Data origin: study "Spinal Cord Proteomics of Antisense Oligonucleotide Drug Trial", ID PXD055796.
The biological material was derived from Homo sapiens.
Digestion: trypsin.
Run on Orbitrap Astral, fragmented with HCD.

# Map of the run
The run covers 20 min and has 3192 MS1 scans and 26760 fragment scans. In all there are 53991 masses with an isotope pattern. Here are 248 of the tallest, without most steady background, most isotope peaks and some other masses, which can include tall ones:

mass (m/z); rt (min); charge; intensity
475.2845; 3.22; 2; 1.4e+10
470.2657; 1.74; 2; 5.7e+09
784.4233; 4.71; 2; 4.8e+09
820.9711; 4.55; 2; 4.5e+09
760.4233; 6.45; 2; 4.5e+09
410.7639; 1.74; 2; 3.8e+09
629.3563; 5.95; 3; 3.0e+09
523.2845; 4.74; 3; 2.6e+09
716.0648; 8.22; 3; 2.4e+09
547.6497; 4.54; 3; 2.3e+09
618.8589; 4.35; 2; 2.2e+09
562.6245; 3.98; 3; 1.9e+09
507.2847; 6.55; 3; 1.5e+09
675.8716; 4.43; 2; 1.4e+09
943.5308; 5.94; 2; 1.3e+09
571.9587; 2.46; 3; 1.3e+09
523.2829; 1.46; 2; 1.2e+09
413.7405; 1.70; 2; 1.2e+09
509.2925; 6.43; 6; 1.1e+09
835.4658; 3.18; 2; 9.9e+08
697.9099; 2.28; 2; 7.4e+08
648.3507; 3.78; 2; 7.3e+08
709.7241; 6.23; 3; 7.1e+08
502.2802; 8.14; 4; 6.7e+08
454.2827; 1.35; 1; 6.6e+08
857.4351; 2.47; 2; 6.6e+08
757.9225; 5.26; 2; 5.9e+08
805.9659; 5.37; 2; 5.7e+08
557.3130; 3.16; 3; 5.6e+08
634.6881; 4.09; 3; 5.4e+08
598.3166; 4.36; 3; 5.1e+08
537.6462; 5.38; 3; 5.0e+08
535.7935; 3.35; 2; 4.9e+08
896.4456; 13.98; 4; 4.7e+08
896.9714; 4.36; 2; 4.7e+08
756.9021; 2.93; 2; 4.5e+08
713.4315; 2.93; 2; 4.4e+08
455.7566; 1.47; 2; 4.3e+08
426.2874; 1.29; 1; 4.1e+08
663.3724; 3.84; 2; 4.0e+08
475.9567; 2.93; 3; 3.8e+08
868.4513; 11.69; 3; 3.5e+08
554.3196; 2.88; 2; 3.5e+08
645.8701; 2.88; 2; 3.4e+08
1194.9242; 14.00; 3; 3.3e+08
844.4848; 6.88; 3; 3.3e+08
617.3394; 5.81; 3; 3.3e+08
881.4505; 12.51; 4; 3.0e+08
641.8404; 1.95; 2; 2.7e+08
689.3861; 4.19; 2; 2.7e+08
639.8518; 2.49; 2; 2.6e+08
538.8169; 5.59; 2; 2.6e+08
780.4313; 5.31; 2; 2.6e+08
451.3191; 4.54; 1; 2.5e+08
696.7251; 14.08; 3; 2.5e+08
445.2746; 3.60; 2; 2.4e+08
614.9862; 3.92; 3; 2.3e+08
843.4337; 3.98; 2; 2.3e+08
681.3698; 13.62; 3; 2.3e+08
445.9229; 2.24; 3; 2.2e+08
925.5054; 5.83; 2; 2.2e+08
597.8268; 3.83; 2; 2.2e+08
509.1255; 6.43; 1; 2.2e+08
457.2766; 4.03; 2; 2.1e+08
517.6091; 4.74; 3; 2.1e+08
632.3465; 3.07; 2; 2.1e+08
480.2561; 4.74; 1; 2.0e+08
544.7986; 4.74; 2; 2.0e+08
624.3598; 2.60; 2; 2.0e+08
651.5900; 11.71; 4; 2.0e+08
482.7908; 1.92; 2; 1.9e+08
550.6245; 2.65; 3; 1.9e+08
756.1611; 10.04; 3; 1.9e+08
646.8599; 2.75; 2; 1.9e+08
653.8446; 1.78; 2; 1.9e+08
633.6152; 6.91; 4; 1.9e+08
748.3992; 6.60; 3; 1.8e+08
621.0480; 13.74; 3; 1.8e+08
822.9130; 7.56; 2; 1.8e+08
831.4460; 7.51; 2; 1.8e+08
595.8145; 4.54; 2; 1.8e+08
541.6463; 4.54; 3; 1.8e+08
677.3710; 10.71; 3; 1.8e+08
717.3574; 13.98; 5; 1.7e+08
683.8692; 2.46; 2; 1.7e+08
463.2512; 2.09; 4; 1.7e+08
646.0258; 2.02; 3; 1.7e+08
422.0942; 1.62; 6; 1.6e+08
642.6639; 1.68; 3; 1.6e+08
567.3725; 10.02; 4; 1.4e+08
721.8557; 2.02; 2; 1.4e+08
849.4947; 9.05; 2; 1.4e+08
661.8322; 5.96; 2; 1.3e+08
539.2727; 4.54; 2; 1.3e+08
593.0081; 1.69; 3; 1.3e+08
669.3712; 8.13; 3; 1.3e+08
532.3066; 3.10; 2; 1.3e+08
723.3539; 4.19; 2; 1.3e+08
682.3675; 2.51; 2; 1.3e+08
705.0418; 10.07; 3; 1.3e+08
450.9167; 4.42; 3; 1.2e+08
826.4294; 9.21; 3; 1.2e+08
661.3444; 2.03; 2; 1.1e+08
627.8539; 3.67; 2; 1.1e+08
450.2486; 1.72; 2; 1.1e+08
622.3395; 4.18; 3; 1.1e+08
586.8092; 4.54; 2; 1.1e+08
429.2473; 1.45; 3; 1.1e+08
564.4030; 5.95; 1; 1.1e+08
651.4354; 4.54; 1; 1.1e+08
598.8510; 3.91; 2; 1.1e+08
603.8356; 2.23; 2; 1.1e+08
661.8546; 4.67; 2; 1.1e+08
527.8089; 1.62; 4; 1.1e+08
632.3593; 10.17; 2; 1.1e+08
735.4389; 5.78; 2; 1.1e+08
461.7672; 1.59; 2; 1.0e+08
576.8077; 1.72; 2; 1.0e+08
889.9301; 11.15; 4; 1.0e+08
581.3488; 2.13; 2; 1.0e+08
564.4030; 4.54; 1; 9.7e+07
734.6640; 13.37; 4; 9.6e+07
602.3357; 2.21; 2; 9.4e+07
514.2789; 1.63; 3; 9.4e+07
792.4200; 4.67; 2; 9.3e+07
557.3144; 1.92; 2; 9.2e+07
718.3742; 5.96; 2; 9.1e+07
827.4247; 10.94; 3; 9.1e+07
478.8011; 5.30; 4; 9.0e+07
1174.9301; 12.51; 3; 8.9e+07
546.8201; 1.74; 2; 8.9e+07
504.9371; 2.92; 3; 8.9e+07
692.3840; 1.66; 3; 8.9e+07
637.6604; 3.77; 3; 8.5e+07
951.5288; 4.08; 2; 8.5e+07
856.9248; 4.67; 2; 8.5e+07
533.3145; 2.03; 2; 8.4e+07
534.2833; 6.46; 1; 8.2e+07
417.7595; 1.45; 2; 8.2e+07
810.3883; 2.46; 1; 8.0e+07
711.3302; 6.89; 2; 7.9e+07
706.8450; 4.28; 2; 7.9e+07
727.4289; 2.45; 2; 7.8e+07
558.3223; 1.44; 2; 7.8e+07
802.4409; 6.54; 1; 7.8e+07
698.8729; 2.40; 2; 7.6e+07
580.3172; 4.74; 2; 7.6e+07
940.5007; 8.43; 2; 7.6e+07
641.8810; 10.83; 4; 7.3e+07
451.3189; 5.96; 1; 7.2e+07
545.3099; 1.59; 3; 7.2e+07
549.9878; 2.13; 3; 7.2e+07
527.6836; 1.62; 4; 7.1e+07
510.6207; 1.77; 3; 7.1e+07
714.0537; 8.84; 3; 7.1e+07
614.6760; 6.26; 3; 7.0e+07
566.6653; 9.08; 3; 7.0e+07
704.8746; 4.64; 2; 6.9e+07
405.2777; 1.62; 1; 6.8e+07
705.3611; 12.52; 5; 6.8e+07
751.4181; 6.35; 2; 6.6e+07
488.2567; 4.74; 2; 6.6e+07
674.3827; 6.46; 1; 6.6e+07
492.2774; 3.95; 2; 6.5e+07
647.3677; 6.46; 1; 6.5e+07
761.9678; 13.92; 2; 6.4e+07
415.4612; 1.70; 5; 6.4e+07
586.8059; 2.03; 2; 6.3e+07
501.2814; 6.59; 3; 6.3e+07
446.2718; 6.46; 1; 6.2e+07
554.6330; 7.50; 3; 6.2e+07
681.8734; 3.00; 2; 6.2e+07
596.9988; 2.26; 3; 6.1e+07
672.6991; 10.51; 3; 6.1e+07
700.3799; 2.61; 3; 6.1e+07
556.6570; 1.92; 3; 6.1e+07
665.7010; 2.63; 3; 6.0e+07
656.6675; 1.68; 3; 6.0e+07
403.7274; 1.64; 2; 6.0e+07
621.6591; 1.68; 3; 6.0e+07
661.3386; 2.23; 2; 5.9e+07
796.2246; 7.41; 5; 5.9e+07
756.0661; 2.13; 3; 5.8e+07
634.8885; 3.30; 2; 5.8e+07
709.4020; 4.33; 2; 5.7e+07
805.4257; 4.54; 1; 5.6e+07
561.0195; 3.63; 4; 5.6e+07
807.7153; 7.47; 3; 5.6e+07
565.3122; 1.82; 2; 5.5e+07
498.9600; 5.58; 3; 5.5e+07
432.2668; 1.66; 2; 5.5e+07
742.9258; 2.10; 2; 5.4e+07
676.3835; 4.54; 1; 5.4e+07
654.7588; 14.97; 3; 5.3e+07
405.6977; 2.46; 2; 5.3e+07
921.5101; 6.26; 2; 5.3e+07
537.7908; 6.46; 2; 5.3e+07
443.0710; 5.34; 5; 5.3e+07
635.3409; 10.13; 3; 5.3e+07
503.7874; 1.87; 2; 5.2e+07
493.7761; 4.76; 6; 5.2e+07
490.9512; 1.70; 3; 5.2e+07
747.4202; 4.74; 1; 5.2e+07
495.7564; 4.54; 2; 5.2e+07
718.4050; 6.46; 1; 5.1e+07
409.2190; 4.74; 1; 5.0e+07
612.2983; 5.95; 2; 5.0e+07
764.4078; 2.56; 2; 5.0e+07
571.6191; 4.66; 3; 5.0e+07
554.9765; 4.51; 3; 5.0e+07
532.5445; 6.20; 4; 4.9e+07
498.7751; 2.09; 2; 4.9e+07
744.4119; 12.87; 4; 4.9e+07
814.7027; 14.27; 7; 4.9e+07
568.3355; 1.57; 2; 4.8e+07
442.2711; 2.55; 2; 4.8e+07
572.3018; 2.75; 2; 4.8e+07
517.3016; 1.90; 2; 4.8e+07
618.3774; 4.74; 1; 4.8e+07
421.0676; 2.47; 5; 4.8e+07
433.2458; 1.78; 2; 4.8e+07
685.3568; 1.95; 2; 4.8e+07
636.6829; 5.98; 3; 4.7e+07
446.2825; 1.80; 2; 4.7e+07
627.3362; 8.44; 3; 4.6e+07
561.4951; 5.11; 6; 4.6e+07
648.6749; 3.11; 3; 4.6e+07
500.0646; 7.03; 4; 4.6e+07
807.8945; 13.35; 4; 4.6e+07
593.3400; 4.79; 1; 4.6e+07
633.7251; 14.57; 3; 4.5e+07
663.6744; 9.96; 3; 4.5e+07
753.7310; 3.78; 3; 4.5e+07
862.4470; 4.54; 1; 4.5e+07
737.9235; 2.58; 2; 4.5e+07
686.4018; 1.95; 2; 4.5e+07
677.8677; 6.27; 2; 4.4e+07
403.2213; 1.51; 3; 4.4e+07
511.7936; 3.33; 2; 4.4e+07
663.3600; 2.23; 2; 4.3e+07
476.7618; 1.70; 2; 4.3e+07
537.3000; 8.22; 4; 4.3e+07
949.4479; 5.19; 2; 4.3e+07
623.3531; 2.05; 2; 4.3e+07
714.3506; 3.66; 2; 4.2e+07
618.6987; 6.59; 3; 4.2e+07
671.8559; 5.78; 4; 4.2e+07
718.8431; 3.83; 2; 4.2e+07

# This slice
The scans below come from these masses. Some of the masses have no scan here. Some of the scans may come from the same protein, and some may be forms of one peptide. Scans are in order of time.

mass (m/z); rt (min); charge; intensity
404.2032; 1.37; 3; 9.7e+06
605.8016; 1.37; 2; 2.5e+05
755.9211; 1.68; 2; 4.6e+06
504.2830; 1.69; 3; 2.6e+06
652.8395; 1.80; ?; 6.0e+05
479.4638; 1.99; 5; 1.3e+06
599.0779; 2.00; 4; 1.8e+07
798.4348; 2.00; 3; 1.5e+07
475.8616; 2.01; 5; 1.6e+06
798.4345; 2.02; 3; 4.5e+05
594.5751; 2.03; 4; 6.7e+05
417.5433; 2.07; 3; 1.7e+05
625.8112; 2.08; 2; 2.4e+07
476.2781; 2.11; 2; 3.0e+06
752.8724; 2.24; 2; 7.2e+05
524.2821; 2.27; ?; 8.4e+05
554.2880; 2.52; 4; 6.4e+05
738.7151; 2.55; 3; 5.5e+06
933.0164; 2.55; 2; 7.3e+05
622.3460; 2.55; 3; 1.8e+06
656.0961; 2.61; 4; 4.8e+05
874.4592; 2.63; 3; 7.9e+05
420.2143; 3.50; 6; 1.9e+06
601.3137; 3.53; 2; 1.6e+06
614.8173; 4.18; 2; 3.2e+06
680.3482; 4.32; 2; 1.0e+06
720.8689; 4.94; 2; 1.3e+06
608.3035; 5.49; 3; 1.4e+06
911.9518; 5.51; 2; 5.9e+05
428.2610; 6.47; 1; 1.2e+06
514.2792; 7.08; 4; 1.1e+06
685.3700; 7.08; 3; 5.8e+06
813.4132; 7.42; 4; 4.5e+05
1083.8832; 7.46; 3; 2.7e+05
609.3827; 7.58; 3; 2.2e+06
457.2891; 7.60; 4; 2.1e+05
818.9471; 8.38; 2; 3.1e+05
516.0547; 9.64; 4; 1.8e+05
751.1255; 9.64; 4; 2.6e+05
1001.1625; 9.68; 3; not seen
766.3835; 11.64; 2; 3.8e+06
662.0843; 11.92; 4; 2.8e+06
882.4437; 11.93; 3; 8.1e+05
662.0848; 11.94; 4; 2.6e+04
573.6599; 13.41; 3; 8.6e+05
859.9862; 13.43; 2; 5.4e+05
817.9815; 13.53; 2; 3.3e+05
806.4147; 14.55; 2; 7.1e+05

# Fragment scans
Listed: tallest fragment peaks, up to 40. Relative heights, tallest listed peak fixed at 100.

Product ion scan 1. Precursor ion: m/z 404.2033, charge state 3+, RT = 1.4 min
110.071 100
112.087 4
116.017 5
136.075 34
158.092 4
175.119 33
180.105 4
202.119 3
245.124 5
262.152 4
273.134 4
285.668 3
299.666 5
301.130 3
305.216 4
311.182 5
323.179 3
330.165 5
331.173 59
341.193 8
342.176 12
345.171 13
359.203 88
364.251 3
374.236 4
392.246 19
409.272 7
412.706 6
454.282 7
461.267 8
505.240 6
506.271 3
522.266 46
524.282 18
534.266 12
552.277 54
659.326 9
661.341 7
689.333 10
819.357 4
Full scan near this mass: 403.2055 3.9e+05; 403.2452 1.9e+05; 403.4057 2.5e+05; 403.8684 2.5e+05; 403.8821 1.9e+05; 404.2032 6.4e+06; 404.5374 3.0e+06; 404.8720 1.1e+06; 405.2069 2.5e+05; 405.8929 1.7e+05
Proposed peptides: {"[TMTpro]-SC[Carbamidomethyl]HYPSR": "very high, 99%"}
Interpreted peaks:
H immonium	110.071
y3	359.203
b2	552.277
y4	522.266
Y immonium	136.075
y1	175.119
b1	392.246
a2	524.282
b3++	345.171
y3-NH3	342.176
b2-H2O	534.266
b3	689.333
y5	659.326
y3-H2O	341.193
a3	661.341
y4-NH3	505.240
y2-NH3	245.124
y5++	330.165
intact tag	305.216
y2	262.152
y6	819.357
y1-NH3	158.092
R-NH3 immonium	112.087
int(HY-CO)	273.134
y3++	180.105
a1	364.251
int(HY)	301.130

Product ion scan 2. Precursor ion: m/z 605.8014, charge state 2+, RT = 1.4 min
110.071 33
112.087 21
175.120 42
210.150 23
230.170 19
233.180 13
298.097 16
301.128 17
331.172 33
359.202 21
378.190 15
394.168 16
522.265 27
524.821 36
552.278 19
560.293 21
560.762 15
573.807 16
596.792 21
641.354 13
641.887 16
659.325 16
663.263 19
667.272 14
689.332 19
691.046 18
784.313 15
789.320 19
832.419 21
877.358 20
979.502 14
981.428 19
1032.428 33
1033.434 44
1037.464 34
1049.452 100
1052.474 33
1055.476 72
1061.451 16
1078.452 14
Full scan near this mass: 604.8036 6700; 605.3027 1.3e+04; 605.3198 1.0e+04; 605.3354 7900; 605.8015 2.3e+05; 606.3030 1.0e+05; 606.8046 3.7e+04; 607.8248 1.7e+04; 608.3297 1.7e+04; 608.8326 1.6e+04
Same neutral mass as scan 1, in a different charge state and at about the same time. Shared peaks include that scan's b2, b3, y1, y3, y4 and y5.
Proposed peptides: {"[TMTpro]-SC[Carbamidomethyl]HYPSR": "high, 90%"}
Interpreted peaks:
y1	175.120
H immonium	110.071
y4	522.265
R-NH3 immonium	112.087
y3	359.202
parent-H2O++	596.792
b3	689.332
b2	552.278
y5	659.325

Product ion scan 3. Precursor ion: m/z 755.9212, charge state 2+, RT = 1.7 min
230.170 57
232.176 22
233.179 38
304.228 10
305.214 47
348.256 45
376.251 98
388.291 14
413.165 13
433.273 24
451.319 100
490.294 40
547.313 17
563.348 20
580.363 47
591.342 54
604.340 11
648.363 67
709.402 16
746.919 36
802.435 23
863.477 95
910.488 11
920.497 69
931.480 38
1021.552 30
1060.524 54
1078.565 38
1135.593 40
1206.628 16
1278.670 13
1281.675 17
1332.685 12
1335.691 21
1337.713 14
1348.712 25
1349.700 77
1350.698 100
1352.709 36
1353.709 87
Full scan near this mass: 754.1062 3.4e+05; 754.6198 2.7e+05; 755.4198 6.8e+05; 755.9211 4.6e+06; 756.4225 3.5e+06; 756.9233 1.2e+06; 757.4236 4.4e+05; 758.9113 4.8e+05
Proposed peptides: {"[TMTpro]-AGGTGPGEEK[TMTpro]": "very high, 99%"}
Interpreted peaks:
y1	451.319
b1	376.251
y5	863.477
y6	920.497
b5	648.363
b4	591.342
b9	1060.524
intact tag	305.214
y2	580.363
a1	348.256
y9	1135.593
b3	490.294
y8	1078.565
b8	931.480
parent-H2O++	746.919
y7	1021.552
b2	433.273
b7	802.435
a4	563.348
y3	709.402
int(PGEE)	413.165

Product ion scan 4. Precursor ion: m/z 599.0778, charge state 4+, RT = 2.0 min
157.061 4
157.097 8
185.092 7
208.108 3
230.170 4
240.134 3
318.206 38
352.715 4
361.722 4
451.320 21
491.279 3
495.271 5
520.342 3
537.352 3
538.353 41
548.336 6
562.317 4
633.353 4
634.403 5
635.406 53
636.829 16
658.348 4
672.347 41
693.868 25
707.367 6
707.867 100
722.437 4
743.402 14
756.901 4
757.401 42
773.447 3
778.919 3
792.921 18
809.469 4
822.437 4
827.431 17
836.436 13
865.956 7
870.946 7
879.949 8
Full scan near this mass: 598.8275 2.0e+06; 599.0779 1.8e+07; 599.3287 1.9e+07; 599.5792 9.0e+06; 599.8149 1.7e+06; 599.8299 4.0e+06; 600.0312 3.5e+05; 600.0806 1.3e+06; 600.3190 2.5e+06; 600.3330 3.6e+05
Proposed peptides: {"[TMTpro]-GEAAAERPGEAAVASSPSK[TMTpro]": "very high, 99%"}
Interpreted peaks:
b12++	707.867
y3	635.406
b13++	757.401
y2	538.353
b11++	672.347
y3++	318.206
y1	451.320
b14++	792.921
b15-H2O++	827.431
b10++	636.829
b15++	836.436
b16++	879.949
int(SP-CO)	157.097
int(SP)	185.092
b16-H2O++	870.946
b7++	495.271
y4	722.437
y4++	361.722
y5	809.469
b4	633.353
y4-H2O++	352.715
b3	562.317
y2-H2O	520.342
b2	491.279

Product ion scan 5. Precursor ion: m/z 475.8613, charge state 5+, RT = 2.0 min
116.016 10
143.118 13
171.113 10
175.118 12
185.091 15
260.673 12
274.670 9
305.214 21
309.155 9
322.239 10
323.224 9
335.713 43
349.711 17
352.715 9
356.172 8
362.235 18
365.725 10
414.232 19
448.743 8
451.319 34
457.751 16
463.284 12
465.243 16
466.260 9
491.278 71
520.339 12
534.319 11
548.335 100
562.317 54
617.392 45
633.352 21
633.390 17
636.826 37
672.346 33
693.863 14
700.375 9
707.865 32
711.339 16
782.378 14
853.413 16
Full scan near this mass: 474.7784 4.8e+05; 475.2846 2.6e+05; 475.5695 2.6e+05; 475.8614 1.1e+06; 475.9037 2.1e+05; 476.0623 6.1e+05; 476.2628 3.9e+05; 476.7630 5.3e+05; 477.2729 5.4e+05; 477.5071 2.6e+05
Relative to scan 4, this peptide measures about 18.01 Da lighter. The peaks in common include scan 4's b2, b3, b4, b10++, b11++, b12++ and y1. Shifted by that mass, divided by the ion's charge: that scan's y2 to 520.339, y3 to 617.392, y4++ to 352.715.
Proposed peptides: {"[TMTpro]-GEAAAERPGEAAVASSPS[Dehydrated]K[TMTpro]": "high, 90%"}
Interpreted peaks:
b2	491.278
b3	562.317
y3	617.392
b10++	636.826
y1	451.319
b11++	672.346
b12++	707.865
intact tag	305.214
b4	633.352
b1	362.235
int(SP)	185.091
int(AV-CO)	143.118
y2	520.339
y2++	260.673
a2	463.284
a3	534.319
int(AV)	171.113
y4++	352.715

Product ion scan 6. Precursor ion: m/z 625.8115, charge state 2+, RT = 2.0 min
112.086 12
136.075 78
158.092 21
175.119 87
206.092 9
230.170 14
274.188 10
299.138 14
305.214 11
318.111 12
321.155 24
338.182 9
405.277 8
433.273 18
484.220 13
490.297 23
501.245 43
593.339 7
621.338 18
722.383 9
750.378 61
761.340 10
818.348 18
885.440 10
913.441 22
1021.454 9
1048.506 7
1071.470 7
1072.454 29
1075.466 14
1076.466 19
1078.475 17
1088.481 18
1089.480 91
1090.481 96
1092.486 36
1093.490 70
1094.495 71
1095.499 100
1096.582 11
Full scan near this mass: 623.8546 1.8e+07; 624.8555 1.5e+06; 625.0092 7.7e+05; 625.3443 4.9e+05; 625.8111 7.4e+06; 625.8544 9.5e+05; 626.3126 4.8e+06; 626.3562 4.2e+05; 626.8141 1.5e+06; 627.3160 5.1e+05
Proposed peptides: {"[TMTpro]-QGMEYYR": "very high, 99%"}
Interpreted peaks:
y1	175.119
Y immonium	136.075
b4	750.378
y3	501.245
y2-NH3	321.155
b2	490.297
b5	913.441
y1-NH3	158.092
b3	621.338
y6	818.348
b1	433.273
y3-NH3	484.220
R-NH3 immonium	112.086
int(GME)	318.111
intact tag	305.214
a4	722.383
y2	338.182
a1	405.277
a3	593.339

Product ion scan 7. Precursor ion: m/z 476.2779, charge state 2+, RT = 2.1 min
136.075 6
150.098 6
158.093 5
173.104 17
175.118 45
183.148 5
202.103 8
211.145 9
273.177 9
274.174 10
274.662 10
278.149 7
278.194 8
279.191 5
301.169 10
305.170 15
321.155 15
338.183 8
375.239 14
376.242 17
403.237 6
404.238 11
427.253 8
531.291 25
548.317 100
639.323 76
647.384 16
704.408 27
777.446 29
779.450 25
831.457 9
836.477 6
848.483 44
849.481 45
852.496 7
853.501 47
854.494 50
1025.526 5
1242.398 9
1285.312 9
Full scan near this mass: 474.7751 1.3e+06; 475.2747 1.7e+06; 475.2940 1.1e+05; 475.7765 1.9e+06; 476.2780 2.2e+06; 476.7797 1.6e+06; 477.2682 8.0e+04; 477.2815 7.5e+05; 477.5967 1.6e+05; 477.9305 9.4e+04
Proposed peptides: not identified

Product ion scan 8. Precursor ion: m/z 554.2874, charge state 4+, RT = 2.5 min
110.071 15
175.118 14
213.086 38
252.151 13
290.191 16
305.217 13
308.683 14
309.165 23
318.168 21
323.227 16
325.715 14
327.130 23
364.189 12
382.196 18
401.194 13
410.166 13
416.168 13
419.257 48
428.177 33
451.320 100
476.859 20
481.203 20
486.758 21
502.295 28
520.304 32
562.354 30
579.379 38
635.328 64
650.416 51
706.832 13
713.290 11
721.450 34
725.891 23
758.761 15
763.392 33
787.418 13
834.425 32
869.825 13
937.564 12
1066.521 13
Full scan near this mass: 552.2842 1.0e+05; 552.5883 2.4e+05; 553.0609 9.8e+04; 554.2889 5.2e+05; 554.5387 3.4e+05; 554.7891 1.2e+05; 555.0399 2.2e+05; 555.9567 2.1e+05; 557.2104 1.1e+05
Proposed peptides: {"[TMTpro]-NTDQATMPDNTAAQK[TMTpro]": "very high, 99%"}
Interpreted peaks:
y1	451.320
b3	635.328
y3	650.416
b1	419.257
int(PD)	213.086
y2	579.379
y4	721.450
b4	763.392
int(PDNT)	428.177
b2	520.304
b5	834.425
y2-NH3	562.354
b2-H2O	502.295
int(PDN)	327.130
y2++	290.191
y3++	325.715
b7	1066.521
intact tag	305.217

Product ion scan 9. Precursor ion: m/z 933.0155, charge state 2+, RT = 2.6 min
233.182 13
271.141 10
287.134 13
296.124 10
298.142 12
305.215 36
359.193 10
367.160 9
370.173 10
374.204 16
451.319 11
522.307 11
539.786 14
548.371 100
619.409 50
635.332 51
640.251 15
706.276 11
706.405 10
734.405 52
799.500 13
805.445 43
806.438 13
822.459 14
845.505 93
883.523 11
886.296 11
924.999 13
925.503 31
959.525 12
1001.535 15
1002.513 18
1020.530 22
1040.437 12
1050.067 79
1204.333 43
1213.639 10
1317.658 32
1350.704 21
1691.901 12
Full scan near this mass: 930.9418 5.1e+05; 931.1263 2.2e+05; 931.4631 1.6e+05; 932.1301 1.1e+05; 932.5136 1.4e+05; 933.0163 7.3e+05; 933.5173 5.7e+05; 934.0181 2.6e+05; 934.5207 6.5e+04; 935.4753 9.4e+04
Proposed peptides: {"[TMTpro]-NTDVAQSPEAPK[TMTpro]": "very high, 99%"}
Interpreted peaks:
y2	548.371
y5	845.505
b4	734.405
b3	635.332
y3	619.409
b5	805.445
intact tag	305.215
b10	1317.658
b7	1020.530
b7-H2O	1002.513
int(AQS)	287.134
int(PEA)	298.142
y1	451.319
a4	706.405

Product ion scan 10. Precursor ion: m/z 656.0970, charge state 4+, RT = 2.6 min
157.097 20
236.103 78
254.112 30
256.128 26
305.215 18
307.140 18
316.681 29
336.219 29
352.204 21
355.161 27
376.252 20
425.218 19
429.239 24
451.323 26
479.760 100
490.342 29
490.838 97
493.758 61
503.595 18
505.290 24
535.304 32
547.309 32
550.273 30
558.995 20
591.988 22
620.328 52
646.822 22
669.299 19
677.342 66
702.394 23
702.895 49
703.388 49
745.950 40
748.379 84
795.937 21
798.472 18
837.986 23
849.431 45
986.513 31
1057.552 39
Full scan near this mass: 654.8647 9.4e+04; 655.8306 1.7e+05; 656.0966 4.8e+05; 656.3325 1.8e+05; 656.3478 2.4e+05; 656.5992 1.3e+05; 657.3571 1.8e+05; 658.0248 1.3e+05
Proposed peptides: {"[TMTpro]-AEDGATPSPSNET[Phospho]PK[TMTpro]K[TMTpro]": "moderate, 70%", "[TMTpro]-AEDGATPSPS[Phospho]NETPK[TMTpro]K[TMTpro]": "very low, 20%", "[TMTpro]-AEDGATPS[Phospho]PSNETPK[TMTpro]K[TMTpro]": "very low, 10%"}
The peaks do not settle the modification site.
Interpreted peaks, assuming the first:
y3++	490.838
b5	748.379
b4	677.342
b3	620.328
y6++	702.895
b6	849.431
y8-H3PO4++	745.950
y1	451.323
b2	505.290
y10-H3PO4++	837.986
b1	376.252
intact tag	305.215

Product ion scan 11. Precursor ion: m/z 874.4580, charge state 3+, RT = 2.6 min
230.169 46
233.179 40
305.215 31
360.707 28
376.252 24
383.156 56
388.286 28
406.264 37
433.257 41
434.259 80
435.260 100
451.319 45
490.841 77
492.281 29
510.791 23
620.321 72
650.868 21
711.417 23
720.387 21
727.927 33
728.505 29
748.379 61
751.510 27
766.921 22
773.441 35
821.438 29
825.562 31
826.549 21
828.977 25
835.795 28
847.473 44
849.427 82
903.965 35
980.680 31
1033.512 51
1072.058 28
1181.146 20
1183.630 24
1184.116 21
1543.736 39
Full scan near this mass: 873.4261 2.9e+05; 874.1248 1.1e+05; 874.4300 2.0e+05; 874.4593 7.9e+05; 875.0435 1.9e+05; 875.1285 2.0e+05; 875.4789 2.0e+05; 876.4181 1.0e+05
Proposed peptides: {"[TMTpro]-AEDGATPSPSNET[Phospho]PK[TMTpro]K[TMTpro]": "moderate, 70%", "[TMTpro]-AEDGATPSPS[Phospho]NETPK[TMTpro]K[TMTpro]": "very low, 15%"}
The peaks do not settle the modification site.
Interpreted peaks, assuming the first:
b6	849.427
y3++	490.841
b3	620.321
b5	748.379
b8	1033.512
y1	451.319
y3	980.680
intact tag	305.215
b1	376.252
a5	720.387

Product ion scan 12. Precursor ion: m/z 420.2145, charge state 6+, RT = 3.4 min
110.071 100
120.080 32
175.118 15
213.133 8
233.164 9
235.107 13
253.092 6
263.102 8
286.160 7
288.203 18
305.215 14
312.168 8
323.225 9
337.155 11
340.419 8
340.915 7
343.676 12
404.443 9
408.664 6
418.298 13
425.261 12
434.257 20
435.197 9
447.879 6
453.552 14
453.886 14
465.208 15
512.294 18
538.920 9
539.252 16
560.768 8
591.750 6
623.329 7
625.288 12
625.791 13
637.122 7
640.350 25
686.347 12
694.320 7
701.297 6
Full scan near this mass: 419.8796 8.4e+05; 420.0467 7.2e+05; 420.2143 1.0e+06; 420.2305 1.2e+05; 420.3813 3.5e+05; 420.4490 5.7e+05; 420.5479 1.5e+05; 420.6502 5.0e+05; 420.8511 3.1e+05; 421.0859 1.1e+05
Proposed peptides: unidentified

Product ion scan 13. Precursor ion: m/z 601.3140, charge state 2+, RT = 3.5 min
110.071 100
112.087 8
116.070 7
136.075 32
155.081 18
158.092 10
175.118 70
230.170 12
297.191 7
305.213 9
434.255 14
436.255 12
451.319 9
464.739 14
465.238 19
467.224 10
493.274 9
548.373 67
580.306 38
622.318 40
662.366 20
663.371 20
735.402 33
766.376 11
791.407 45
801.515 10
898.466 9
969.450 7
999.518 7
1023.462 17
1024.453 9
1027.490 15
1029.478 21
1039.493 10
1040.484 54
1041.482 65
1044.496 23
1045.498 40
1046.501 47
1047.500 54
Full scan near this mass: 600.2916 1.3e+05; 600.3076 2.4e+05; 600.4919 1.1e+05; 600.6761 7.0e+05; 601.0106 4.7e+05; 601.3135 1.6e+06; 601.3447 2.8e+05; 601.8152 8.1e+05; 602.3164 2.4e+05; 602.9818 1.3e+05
Proposed peptides: {"[TMTpro]-MADIEYR": "high, 90%"}
Interpreted peaks:
y1	175.118
b3	622.318
y4	580.306
b4	735.402
Y immonium	136.075
b1	436.255
y6	766.376
y1-NH3	158.092
y3	467.224
intact tag	305.213
R-NH3 immonium	112.087

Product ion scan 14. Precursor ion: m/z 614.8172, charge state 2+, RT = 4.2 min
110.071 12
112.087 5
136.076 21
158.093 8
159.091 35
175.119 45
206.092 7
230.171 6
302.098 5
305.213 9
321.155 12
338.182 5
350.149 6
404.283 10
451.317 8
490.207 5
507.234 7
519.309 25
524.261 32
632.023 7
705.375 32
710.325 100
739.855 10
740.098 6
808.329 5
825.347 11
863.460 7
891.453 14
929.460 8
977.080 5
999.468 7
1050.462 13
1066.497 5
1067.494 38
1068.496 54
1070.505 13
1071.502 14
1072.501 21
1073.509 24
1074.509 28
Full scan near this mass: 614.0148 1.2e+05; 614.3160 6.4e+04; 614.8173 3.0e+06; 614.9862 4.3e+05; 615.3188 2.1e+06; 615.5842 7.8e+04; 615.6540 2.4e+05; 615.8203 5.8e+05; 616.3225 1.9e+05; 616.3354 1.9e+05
Proposed peptides: {"[TMTpro]-VDGEWYR": "very high, 98%"}
Interpreted peaks:
y5	710.325
y1	175.119
W immonium	159.091
b4	705.375
y3	524.261
b2	519.309
Y immonium	136.076
b5	891.453
y2-NH3	321.155
y6	825.347
b1	404.283
intact tag	305.213
y1-NH3	158.093
y3-NH3	507.234
a5	863.460
int(WY)	350.149
y2	338.182
int(DGE)	302.098
R-NH3 immonium	112.087
y6-NH3	808.329

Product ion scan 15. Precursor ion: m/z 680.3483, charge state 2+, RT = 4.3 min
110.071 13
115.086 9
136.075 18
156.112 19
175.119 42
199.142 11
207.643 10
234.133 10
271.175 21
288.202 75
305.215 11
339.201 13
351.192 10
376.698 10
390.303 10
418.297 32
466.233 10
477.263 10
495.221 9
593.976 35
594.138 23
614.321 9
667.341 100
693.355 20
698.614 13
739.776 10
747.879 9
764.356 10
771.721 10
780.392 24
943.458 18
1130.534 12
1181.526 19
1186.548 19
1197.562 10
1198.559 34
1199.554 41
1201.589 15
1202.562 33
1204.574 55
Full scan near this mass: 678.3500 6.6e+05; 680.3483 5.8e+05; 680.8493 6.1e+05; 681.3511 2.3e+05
Proposed peptides: {"[TMTpro]-LC[Carbamidomethyl]DSYEIR": "very high, 99%"}
Interpreted peaks:
y5	667.341
y2	288.202
y1	175.119
b1	418.297
b4	780.392
y2-NH3	271.175
b3	693.355
Y immonium	136.075
b5	943.458
intact tag	305.215
a1	390.303
y6-H2O	764.356

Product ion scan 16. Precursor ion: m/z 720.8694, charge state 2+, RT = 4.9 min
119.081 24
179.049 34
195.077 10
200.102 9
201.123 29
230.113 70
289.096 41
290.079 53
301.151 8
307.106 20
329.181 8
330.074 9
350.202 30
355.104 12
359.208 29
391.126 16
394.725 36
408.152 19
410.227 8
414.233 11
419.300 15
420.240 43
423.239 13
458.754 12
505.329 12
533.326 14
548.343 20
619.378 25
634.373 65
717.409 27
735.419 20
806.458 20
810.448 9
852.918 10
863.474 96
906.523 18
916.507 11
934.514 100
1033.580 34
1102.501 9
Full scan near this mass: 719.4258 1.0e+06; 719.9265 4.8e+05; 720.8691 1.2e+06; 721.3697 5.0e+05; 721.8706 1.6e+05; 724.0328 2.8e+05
Proposed peptides: {"[TMTpro]-DLTTAGAVTQC[Carbamidomethyl]": "very high, 99%"}
Interpreted peaks:
b7	934.514
b6	863.474
int(TQ)	230.113
b3	634.373
y2-NH3	290.079
b1	420.240
y2-H2O	289.096
y1	179.049
b8	1033.580
int(VT)	201.123
b4-H2O	717.409
y2	307.106
b5	806.458
b4	735.419
y3	408.152
a7	906.523
y3-NH3	391.126
b2	533.326
a2	505.329
b7-H2O	916.507
int(AGA)	200.102
int(TAGA)	301.151
int(VTQ)	329.181

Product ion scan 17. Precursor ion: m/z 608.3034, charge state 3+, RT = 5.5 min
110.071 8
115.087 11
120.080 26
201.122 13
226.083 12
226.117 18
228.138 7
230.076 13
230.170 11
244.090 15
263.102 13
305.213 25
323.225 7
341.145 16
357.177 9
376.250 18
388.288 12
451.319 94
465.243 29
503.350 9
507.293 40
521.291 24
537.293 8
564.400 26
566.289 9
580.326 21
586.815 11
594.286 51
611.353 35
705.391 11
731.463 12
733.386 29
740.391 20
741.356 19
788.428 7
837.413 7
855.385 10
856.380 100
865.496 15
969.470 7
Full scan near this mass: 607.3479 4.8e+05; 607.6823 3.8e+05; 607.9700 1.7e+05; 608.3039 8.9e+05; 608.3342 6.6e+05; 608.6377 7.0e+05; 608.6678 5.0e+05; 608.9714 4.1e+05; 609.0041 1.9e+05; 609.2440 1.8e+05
Proposed peptides: {"[TMTpro]-C[Carbamidomethyl]EFDINEC[Carbamidomethyl]K[TMTpro]": "very high, 99%"}
Interpreted peaks:
b4	856.380
y1	451.319
b2	594.286
y2	611.353
b1	465.243
F immonium	120.080
intact tag	305.213
y3	740.391
b3	741.356
int(FD)	263.102
int(INE)	357.177
a2	566.289
y4-NH3	837.413
b5	969.470

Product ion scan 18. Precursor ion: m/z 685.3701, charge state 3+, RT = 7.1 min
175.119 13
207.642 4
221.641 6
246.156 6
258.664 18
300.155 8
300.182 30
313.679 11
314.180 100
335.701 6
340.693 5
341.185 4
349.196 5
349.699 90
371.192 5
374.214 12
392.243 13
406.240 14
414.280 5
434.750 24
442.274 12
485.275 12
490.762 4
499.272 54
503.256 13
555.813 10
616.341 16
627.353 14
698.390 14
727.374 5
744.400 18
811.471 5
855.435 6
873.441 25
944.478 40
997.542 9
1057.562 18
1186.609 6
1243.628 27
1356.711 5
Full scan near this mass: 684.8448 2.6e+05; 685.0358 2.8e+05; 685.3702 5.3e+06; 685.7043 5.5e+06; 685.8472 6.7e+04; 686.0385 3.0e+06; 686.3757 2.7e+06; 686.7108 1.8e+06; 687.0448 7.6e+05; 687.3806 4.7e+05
Proposed peptides: {"[TMTpro]-HGQALGELAEQLEQAR": "very high, 99%"}
Interpreted peaks:
b3++	314.180
b4++	349.699
b7++	499.272
y8	944.478
y11	1243.628
y7	873.441
b6++	434.750
y6	744.400
y9	1057.562
y5	616.341
b3	627.353
b5++	406.240
b4	698.390
y1	175.119
y4	503.256
y3	374.214
b1	442.274
b8++	555.813
b7	997.542
int(LGE)	300.155
b1++	221.641
y10	1186.609
y2	246.156
y7-H2O	855.435
y12	1356.711
b4-H2O++	340.693
y6-NH3	727.374
int(EQL)	371.192
a1	414.280
b5	811.471
b4-NH3++	341.185
b7-NH3++	490.762

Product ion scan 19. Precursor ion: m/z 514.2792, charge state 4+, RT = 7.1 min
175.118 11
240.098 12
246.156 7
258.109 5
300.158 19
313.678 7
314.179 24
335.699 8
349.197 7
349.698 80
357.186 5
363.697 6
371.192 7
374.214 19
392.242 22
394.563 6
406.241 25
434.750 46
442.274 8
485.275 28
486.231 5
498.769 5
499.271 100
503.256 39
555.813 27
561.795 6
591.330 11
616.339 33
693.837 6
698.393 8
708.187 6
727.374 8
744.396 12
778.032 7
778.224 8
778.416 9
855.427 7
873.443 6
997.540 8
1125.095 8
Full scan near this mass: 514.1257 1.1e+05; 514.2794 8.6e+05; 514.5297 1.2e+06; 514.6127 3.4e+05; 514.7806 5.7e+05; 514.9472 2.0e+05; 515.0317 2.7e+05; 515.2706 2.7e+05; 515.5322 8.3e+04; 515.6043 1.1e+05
Same neutral mass as scan 18, at another charge and at about the same time. Shared peaks include that scan's b8++, y1, y2, y3, y4, y5, y6 and y7.
Proposed peptides: {"[TMTpro]-HGQALGELAEQLEQAR": "very high, 99%"}
Interpreted peaks:
b7++	499.271
b4++	349.698
b6++	434.750
y4	503.256
y5	616.339
b8++	555.813
b5++	406.241
b3++	314.179
y5-NH3++	300.158
y3	374.214
y6	744.396
int(EQ-H2O)	240.098
y1	175.118
b9++	591.330
y14++	778.416
b1	442.274
b7	997.540
y6-NH3	727.374
b4	698.393
int(EQL)	371.192
y7-H2O	855.427
y2	246.156
y7	873.443
y6-H2O++	363.697
y3-NH3	357.186
int(EQ)	258.109
y4-NH3	486.231

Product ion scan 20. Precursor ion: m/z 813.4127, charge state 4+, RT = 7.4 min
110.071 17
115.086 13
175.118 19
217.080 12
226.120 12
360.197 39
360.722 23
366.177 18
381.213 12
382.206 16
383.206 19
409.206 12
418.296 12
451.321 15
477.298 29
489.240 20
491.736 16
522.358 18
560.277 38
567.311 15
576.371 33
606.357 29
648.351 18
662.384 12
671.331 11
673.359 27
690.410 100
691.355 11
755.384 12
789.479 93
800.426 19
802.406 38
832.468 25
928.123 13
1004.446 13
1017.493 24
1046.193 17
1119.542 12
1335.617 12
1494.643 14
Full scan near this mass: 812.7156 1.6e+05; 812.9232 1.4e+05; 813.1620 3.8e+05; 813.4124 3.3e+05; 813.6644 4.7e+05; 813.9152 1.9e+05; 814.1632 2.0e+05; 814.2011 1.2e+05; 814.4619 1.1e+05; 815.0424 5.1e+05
Proposed peptides: {"[TMTpro]-TAVNVPRQ[Deamidated]PTVTSVC[Carbamidomethyl]SETSQELAEGQR as its M+1 isotope": "low, 50%", "[TMTpro]-TAVNVPRQPTVTSVC[Carbamidomethyl]SETSQ[Deamidated]ELAEGQR as its M+1 isotope": "very low, 35%", "[TMTpro]-TAVNVPRQPTVTSVC[Carbamidomethyl]SETSQELAEGQR as its M+2 isotope": "very low, 5%"}
Either deamidation, or the instrument picked a heavier isotope.
Interpreted peaks, assuming the first:
b4	690.410
b5	789.479
y3	360.197
y5	560.277
y7	802.406
b3	576.371
b2	477.298
y6	673.359
y9	1017.493
y4	489.240
y1	175.118
y13	1494.643
int(SE)	217.080

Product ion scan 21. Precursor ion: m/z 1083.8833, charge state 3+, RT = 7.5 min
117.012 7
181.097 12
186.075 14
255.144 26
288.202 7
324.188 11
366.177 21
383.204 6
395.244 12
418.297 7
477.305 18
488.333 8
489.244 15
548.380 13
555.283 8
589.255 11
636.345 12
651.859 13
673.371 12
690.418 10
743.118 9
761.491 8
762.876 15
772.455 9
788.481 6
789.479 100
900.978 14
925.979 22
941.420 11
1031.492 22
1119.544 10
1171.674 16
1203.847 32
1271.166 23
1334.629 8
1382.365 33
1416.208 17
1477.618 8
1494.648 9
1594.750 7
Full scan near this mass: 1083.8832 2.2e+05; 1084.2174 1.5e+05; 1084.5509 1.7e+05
Proposed peptides: {"[TMTpro]-TAVNVPRQ[Deamidated]PTVTSVC[Carbamidomethyl]SETSQELAEGQR": "high, 85%"}
Interpreted peaks:
b5	789.479
y19-NH3++	1031.492
b2	477.305
b8	1171.674
y4	489.244
a3	548.380
y6	673.371
b4	690.418
y13	1494.648
b5-NH3	772.455
y13-NH3	1477.618
a5	761.491
y12	1334.629
int(PRQ[Deamidated])	383.204

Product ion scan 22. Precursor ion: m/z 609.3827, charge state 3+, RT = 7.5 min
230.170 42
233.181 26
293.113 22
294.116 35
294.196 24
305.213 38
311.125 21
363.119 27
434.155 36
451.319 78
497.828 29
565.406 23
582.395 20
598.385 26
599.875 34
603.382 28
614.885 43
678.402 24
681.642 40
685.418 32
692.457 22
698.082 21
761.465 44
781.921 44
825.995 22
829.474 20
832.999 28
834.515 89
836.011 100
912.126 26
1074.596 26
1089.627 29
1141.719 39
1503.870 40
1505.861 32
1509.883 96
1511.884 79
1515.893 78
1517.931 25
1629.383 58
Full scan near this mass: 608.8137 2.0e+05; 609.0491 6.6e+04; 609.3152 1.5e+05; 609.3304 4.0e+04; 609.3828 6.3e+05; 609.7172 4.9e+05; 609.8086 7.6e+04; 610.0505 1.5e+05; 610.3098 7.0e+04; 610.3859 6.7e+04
Proposed peptides: {"[TMTpro]-K[TMTpro]LSGFSFK[TMTpro]": "very high, 99%"}
Interpreted peaks:
y1	451.319
b6++	614.885
b5	1141.719
intact tag	305.213
y3	685.418
y7	1089.627
b4++	497.828
parent-H2O+++	603.382
y2	598.385

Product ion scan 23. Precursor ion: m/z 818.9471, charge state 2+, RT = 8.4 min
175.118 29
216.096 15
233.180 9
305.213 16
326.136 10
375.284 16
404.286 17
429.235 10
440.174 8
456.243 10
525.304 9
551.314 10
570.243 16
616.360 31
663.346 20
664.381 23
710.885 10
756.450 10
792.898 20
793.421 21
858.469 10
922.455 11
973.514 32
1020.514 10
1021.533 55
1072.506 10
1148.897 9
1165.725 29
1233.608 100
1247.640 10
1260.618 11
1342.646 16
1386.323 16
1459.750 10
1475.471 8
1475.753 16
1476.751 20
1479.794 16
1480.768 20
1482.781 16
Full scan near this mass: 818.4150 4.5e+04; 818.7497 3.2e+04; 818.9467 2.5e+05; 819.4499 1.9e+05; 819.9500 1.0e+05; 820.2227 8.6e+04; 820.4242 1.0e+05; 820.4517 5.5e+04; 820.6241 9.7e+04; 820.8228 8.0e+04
Proposed peptides: {"[TMTpro]-VPDVEEVNLYR": "very high, 99%"}
Interpreted peaks:
y10	1233.608
y8	1021.533
b6	973.514
b3	616.360
y1	175.118
y5	664.381
y6	793.421
b1	404.286
intact tag	305.213
int(PDVEE)	570.243
y7	922.455
int(EVNL)	456.243

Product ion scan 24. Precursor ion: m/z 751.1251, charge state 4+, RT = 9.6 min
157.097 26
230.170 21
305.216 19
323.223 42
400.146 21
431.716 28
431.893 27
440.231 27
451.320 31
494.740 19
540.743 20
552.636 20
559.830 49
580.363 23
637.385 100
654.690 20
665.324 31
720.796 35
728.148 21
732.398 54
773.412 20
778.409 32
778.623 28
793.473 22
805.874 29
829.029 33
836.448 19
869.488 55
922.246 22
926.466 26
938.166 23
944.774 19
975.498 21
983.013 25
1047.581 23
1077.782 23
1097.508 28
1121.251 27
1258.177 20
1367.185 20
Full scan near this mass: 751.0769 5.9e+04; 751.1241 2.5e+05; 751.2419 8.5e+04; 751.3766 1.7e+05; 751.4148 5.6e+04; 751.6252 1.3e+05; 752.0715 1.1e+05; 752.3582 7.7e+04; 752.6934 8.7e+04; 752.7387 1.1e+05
Proposed peptides: {"[TMTpro]-DMNLTGC[Carbamidomethyl]LESGGSEEPGGIGVGEK[TMTpro]": "high, 90%"}
Interpreted peaks:
y3	637.385
b4	778.409
y1	451.320
b3	665.324
y2	580.363
y5	793.473
intact tag	305.216

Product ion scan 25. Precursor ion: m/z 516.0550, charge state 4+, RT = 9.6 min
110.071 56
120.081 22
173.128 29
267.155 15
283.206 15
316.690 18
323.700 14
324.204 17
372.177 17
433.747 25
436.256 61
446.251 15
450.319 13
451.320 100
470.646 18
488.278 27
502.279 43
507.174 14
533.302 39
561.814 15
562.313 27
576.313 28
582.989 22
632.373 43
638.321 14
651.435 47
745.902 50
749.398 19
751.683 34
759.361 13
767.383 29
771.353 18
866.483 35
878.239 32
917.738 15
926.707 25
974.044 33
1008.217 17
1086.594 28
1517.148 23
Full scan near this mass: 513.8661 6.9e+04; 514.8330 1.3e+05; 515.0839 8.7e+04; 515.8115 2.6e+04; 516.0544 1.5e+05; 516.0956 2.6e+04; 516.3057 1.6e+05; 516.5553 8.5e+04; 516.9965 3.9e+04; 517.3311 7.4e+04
Proposed peptides: {"[TMTpro]-MPVPHHFFLSLK[TMTpro]": "very high, 99%"}
Interpreted peaks:
y1	451.320
b1	436.256
H immonium	110.071
y3	651.435
b6++	502.279
b3	632.373
b2	533.302
b5	866.483
b5++	433.747
F immonium	120.081
b10++	749.398
int(PHH)	372.177

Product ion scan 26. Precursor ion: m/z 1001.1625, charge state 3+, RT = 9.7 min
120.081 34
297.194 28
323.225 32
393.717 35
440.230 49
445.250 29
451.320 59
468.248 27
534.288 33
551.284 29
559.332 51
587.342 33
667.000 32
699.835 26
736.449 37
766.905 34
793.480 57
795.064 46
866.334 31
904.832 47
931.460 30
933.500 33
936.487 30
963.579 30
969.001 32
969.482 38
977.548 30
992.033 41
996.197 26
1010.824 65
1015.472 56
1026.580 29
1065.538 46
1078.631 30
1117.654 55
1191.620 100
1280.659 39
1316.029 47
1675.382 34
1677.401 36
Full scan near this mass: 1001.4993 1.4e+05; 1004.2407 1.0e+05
Proposed peptides: {"[TMTpro]-DMNLTGC[Carbamidomethyl]LESGGSEEPGGIGVGEK[TMTpro]": "high, 90%"}
Interpreted peaks:
y1	451.320
y5	793.480
y9	1117.654
y9++	559.332
y4	736.449
y7	963.579
b6	936.487
b2	551.284

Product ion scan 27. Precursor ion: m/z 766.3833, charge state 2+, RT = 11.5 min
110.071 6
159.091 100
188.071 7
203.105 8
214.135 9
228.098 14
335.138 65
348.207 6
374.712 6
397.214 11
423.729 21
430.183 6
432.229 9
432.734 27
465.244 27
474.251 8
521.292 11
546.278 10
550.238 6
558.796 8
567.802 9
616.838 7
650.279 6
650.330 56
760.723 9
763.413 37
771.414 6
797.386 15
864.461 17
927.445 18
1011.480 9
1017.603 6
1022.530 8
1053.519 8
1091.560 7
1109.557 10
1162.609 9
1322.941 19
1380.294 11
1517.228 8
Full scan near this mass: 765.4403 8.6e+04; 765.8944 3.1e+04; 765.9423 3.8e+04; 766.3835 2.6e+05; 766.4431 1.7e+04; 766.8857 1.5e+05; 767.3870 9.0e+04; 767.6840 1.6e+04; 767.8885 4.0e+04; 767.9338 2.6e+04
Proposed peptides: {"[TMTpro]-SEEITTGSAWF": "very high, 99%"}
Interpreted peaks:
W immonium	159.091
b3	650.330
b4	763.413
b5	864.461
b2	521.292
b8	1109.557
y9	1011.480
b7	1022.530
b8-H2O	1091.560

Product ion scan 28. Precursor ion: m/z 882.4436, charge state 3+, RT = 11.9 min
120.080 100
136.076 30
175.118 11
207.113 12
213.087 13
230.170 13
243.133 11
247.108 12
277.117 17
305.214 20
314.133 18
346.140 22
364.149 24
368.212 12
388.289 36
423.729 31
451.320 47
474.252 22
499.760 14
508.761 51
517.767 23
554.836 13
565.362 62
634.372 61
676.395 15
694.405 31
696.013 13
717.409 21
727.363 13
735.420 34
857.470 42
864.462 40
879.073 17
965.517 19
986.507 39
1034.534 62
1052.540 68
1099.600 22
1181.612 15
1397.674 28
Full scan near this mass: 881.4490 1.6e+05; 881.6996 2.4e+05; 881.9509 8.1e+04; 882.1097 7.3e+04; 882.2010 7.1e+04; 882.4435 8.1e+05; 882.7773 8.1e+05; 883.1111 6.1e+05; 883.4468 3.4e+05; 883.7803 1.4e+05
Proposed peptides: {"[TMTpro]-ESLTETSFESMIEYENK[TMTpro]": "very high, 99%"}
Interpreted peaks:
F immonium	120.080
b7	1052.540
b7-H2O	1034.534
y2	565.362
b3	634.372
y1	451.320
y4	857.470
b5	864.462
y5	986.507
b4	735.420
y3	694.405
Y immonium	136.076
b10-H2O	1397.674
int(SFE)	364.149
y6	1099.600
int(SFE-H2O)	346.140
b4-H2O	717.409
intact tag	305.214
b6	965.517
int(FE)	277.117
y3-H2O	676.395
int(IE)	243.133

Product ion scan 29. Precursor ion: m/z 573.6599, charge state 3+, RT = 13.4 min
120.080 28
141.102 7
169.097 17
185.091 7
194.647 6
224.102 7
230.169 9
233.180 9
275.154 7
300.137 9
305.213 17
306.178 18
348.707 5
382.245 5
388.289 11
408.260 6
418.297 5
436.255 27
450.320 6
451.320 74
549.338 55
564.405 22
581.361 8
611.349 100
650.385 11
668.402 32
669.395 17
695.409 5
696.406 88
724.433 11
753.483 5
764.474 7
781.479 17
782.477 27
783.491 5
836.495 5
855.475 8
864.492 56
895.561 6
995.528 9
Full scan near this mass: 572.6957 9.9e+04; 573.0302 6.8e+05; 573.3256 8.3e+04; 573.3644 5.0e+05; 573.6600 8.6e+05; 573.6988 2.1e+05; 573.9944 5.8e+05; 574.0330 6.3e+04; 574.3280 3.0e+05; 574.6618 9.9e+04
Proposed peptides: {"[TMTpro]-MLFPAMLC[Carbamidomethyl]K[TMTpro]": "very high, 99%"}
Interpreted peaks:
y2	611.349
b3	696.406
y1	451.320
b5	864.492
b2	549.338
F immonium	120.080
b1	436.255
y2++	306.178
intact tag	305.213
int(PA)	169.097
y3	724.433
b6	995.528
int(PAM)	300.137
y4	855.475
int(PA-CO)	141.102
a1	408.260
a5	836.495

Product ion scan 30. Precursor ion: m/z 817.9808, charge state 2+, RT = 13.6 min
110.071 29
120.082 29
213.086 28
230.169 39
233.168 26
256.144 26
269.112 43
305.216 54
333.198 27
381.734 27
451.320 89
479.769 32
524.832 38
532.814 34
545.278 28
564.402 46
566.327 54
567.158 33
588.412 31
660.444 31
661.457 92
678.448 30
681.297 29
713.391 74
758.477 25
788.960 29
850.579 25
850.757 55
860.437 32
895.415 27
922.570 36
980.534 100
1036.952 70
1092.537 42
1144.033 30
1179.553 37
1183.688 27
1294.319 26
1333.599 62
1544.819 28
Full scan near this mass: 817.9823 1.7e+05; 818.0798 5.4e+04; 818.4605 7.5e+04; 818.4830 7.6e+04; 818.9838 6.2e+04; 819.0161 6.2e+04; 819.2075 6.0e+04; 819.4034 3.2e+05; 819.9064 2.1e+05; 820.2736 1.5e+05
Proposed peptides: {"[TMTpro]-FNFFNPLK[TMTpro]": "very high, 99%"}
Interpreted peaks:
y3	661.457
y1	451.320
b3	713.391
b2	566.327
intact tag	305.216
y2	564.402
y5	922.570
F immonium	120.082
y7	1183.688
y4-NH3	758.477

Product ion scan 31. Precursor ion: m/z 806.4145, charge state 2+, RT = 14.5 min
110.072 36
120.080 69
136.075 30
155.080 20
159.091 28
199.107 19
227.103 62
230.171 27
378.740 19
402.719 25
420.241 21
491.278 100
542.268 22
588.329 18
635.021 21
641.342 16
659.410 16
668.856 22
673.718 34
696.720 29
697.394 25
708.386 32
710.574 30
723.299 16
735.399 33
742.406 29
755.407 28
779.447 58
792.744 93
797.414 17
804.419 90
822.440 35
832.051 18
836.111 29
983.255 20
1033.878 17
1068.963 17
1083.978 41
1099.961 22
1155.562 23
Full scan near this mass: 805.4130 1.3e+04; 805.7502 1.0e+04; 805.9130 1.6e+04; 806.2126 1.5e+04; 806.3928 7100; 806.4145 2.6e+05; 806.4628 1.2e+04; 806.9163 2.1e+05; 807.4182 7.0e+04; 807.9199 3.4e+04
Proposed peptides: {"[TMTpro]-ADPFSFEGPEIV": "moderate, 75%"}
Interpreted peaks:
b2	491.278
b5-H2O	804.419
F immonium	120.080
b4	735.399
b8	1155.562
b3	588.329
parent-H2O++	797.414

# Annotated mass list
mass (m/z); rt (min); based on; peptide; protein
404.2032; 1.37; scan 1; [TMTpro]-SC[Carbamidomethyl]HYPSR; HSPB8
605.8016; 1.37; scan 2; [TMTpro]-SC[Carbamidomethyl]HYPSR; HSPB8
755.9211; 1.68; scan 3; [TMTpro]-AGGTGPGEEK[TMTpro]; APEH
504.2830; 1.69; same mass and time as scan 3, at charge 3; [TMTpro]-AGGTGPGEEK[TMTpro]; APEH
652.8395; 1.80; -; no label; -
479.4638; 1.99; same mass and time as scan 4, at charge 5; [TMTpro]-GEAAAERPGEAAVASSPSK[TMTpro]; MARCKS
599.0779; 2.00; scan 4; [TMTpro]-GEAAAERPGEAAVASSPSK[TMTpro]; MARCKS
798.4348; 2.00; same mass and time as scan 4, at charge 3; [TMTpro]-GEAAAERPGEAAVASSPSK[TMTpro]; MARCKS
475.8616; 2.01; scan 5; [TMTpro]-GEAAAERPGEAAVASSPS[Dehydrated]K[TMTpro]; MARCKS
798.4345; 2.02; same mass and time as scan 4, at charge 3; [TMTpro]-GEAAAERPGEAAVASSPSK[TMTpro]; MARCKS
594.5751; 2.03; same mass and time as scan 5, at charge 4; [TMTpro]-GEAAAERPGEAAVASSPS[Dehydrated]K[TMTpro]; MARCKS
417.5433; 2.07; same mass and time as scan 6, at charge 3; [TMTpro]-QGMEYYR; APEH
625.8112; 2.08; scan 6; [TMTpro]-QGMEYYR; APEH
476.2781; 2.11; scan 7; no label; -
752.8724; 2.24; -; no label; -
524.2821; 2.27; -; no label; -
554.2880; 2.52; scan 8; [TMTpro]-NTDQATMPDNTAAQK[TMTpro]; MYH14
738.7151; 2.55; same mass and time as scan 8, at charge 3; [TMTpro]-NTDQATMPDNTAAQK[TMTpro]; MYH14
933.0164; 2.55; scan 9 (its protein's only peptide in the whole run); [TMTpro]-NTDVAQSPEAPK[TMTpro]; RRBP1 (rests on one peptide)
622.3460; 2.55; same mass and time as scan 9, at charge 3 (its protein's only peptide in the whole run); [TMTpro]-NTDVAQSPEAPK[TMTpro]; RRBP1 (rests on one peptide)
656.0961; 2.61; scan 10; [TMTpro]-AEDGATPSPSNET[Phospho]PK[TMTpro]K[TMTpro] (site uncertain); MARCKS
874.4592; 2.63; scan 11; [TMTpro]-AEDGATPSPSNET[Phospho]PK[TMTpro]K[TMTpro] (site uncertain); MARCKS
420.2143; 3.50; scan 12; no label; -
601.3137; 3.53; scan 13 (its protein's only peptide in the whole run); [TMTpro]-MADIEYR; RFC5 (rests on one peptide)
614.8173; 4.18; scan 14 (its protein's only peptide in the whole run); [TMTpro]-VDGEWYR; SND1 (rests on one peptide)
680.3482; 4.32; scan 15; [TMTpro]-LC[Carbamidomethyl]DSYEIR; HNRNPR
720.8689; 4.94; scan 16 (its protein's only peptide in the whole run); [TMTpro]-DLTTAGAVTQC[Carbamidomethyl]; RPL18A (rests on one peptide)
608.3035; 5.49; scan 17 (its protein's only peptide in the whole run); [TMTpro]-C[Carbamidomethyl]EFDINEC[Carbamidomethyl]K[TMTpro]; PROS1 (rests on one peptide)
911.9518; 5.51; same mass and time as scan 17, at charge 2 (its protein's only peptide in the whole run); [TMTpro]-C[Carbamidomethyl]EFDINEC[Carbamidomethyl]K[TMTpro]; PROS1 (rests on one peptide)
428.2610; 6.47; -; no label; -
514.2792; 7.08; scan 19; [TMTpro]-HGQALGELAEQLEQAR; MYH14
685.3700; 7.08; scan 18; [TMTpro]-HGQALGELAEQLEQAR; MYH14
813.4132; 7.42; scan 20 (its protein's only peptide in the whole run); [TMTpro]-TAVNVPRQ[Deamidated]PTVTSVC[Carbamidomethyl]SETSQELAEGQR as its M+1 isotope (uncertain); PDLIM5 (rests on one peptide)
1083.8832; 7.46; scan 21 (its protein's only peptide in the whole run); [TMTpro]-TAVNVPRQ[Deamidated]PTVTSVC[Carbamidomethyl]SETSQELAEGQR; PDLIM5 (rests on one peptide)
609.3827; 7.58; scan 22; [TMTpro]-K[TMTpro]LSGFSFK[TMTpro]; MARCKS
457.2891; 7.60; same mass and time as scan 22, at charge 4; [TMTpro]-K[TMTpro]LSGFSFK[TMTpro]; MARCKS
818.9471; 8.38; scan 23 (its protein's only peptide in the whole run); [TMTpro]-VPDVEEVNLYR; TTLL7 (rests on one peptide)
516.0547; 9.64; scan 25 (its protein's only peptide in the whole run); [TMTpro]-MPVPHHFFLSLK[TMTpro]; DOCK3 (rests on one peptide)
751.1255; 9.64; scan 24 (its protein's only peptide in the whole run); [TMTpro]-DMNLTGC[Carbamidomethyl]LESGGSEEPGGIGVGEK[TMTpro]; TNKS1BP1 (rests on one peptide)
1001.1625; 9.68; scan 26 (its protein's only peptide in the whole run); [TMTpro]-DMNLTGC[Carbamidomethyl]LESGGSEEPGGIGVGEK[TMTpro]; TNKS1BP1 (rests on one peptide)
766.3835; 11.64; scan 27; [TMTpro]-SEEITTGSAWF; PEA15
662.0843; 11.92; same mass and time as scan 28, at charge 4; [TMTpro]-ESLTETSFESMIEYENK[TMTpro]; RTN4
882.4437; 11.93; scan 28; [TMTpro]-ESLTETSFESMIEYENK[TMTpro]; RTN4
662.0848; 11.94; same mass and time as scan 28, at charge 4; [TMTpro]-ESLTETSFESMIEYENK[TMTpro]; RTN4
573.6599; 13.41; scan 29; [TMTpro]-MLFPAMLC[Carbamidomethyl]K[TMTpro]; APEH
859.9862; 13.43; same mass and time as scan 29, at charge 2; [TMTpro]-MLFPAMLC[Carbamidomethyl]K[TMTpro]; APEH
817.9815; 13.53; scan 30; [TMTpro]-FNFFNPLK[TMTpro]; NAP1L4
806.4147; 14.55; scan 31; [TMTpro]-ADPFSFEGPEIV (uncertain); NAP1L4, if the peptide is right

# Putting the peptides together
- Scans 3, 6 and 29: 3 peptides of Acylamino-acid-releasing enzyme (APEH, P13798). These scans cover residues 109-118, 519-527 and 682-688 of its 732 residues.
- Scans 4, 5, 10, 11 and 22: 3 peptides of Myristoylated alanine-rich C-kinase substrate (MARCKS, P29966). These scans cover residues 12-30, 138-153 and 165-172 of its 332 residues.
- Scans 8, 18 and 19: 2 peptides of Myosin-14 (MYH14, Q7Z406). These scans cover residues 385-399 and 1218-1233 of its 1995 residues.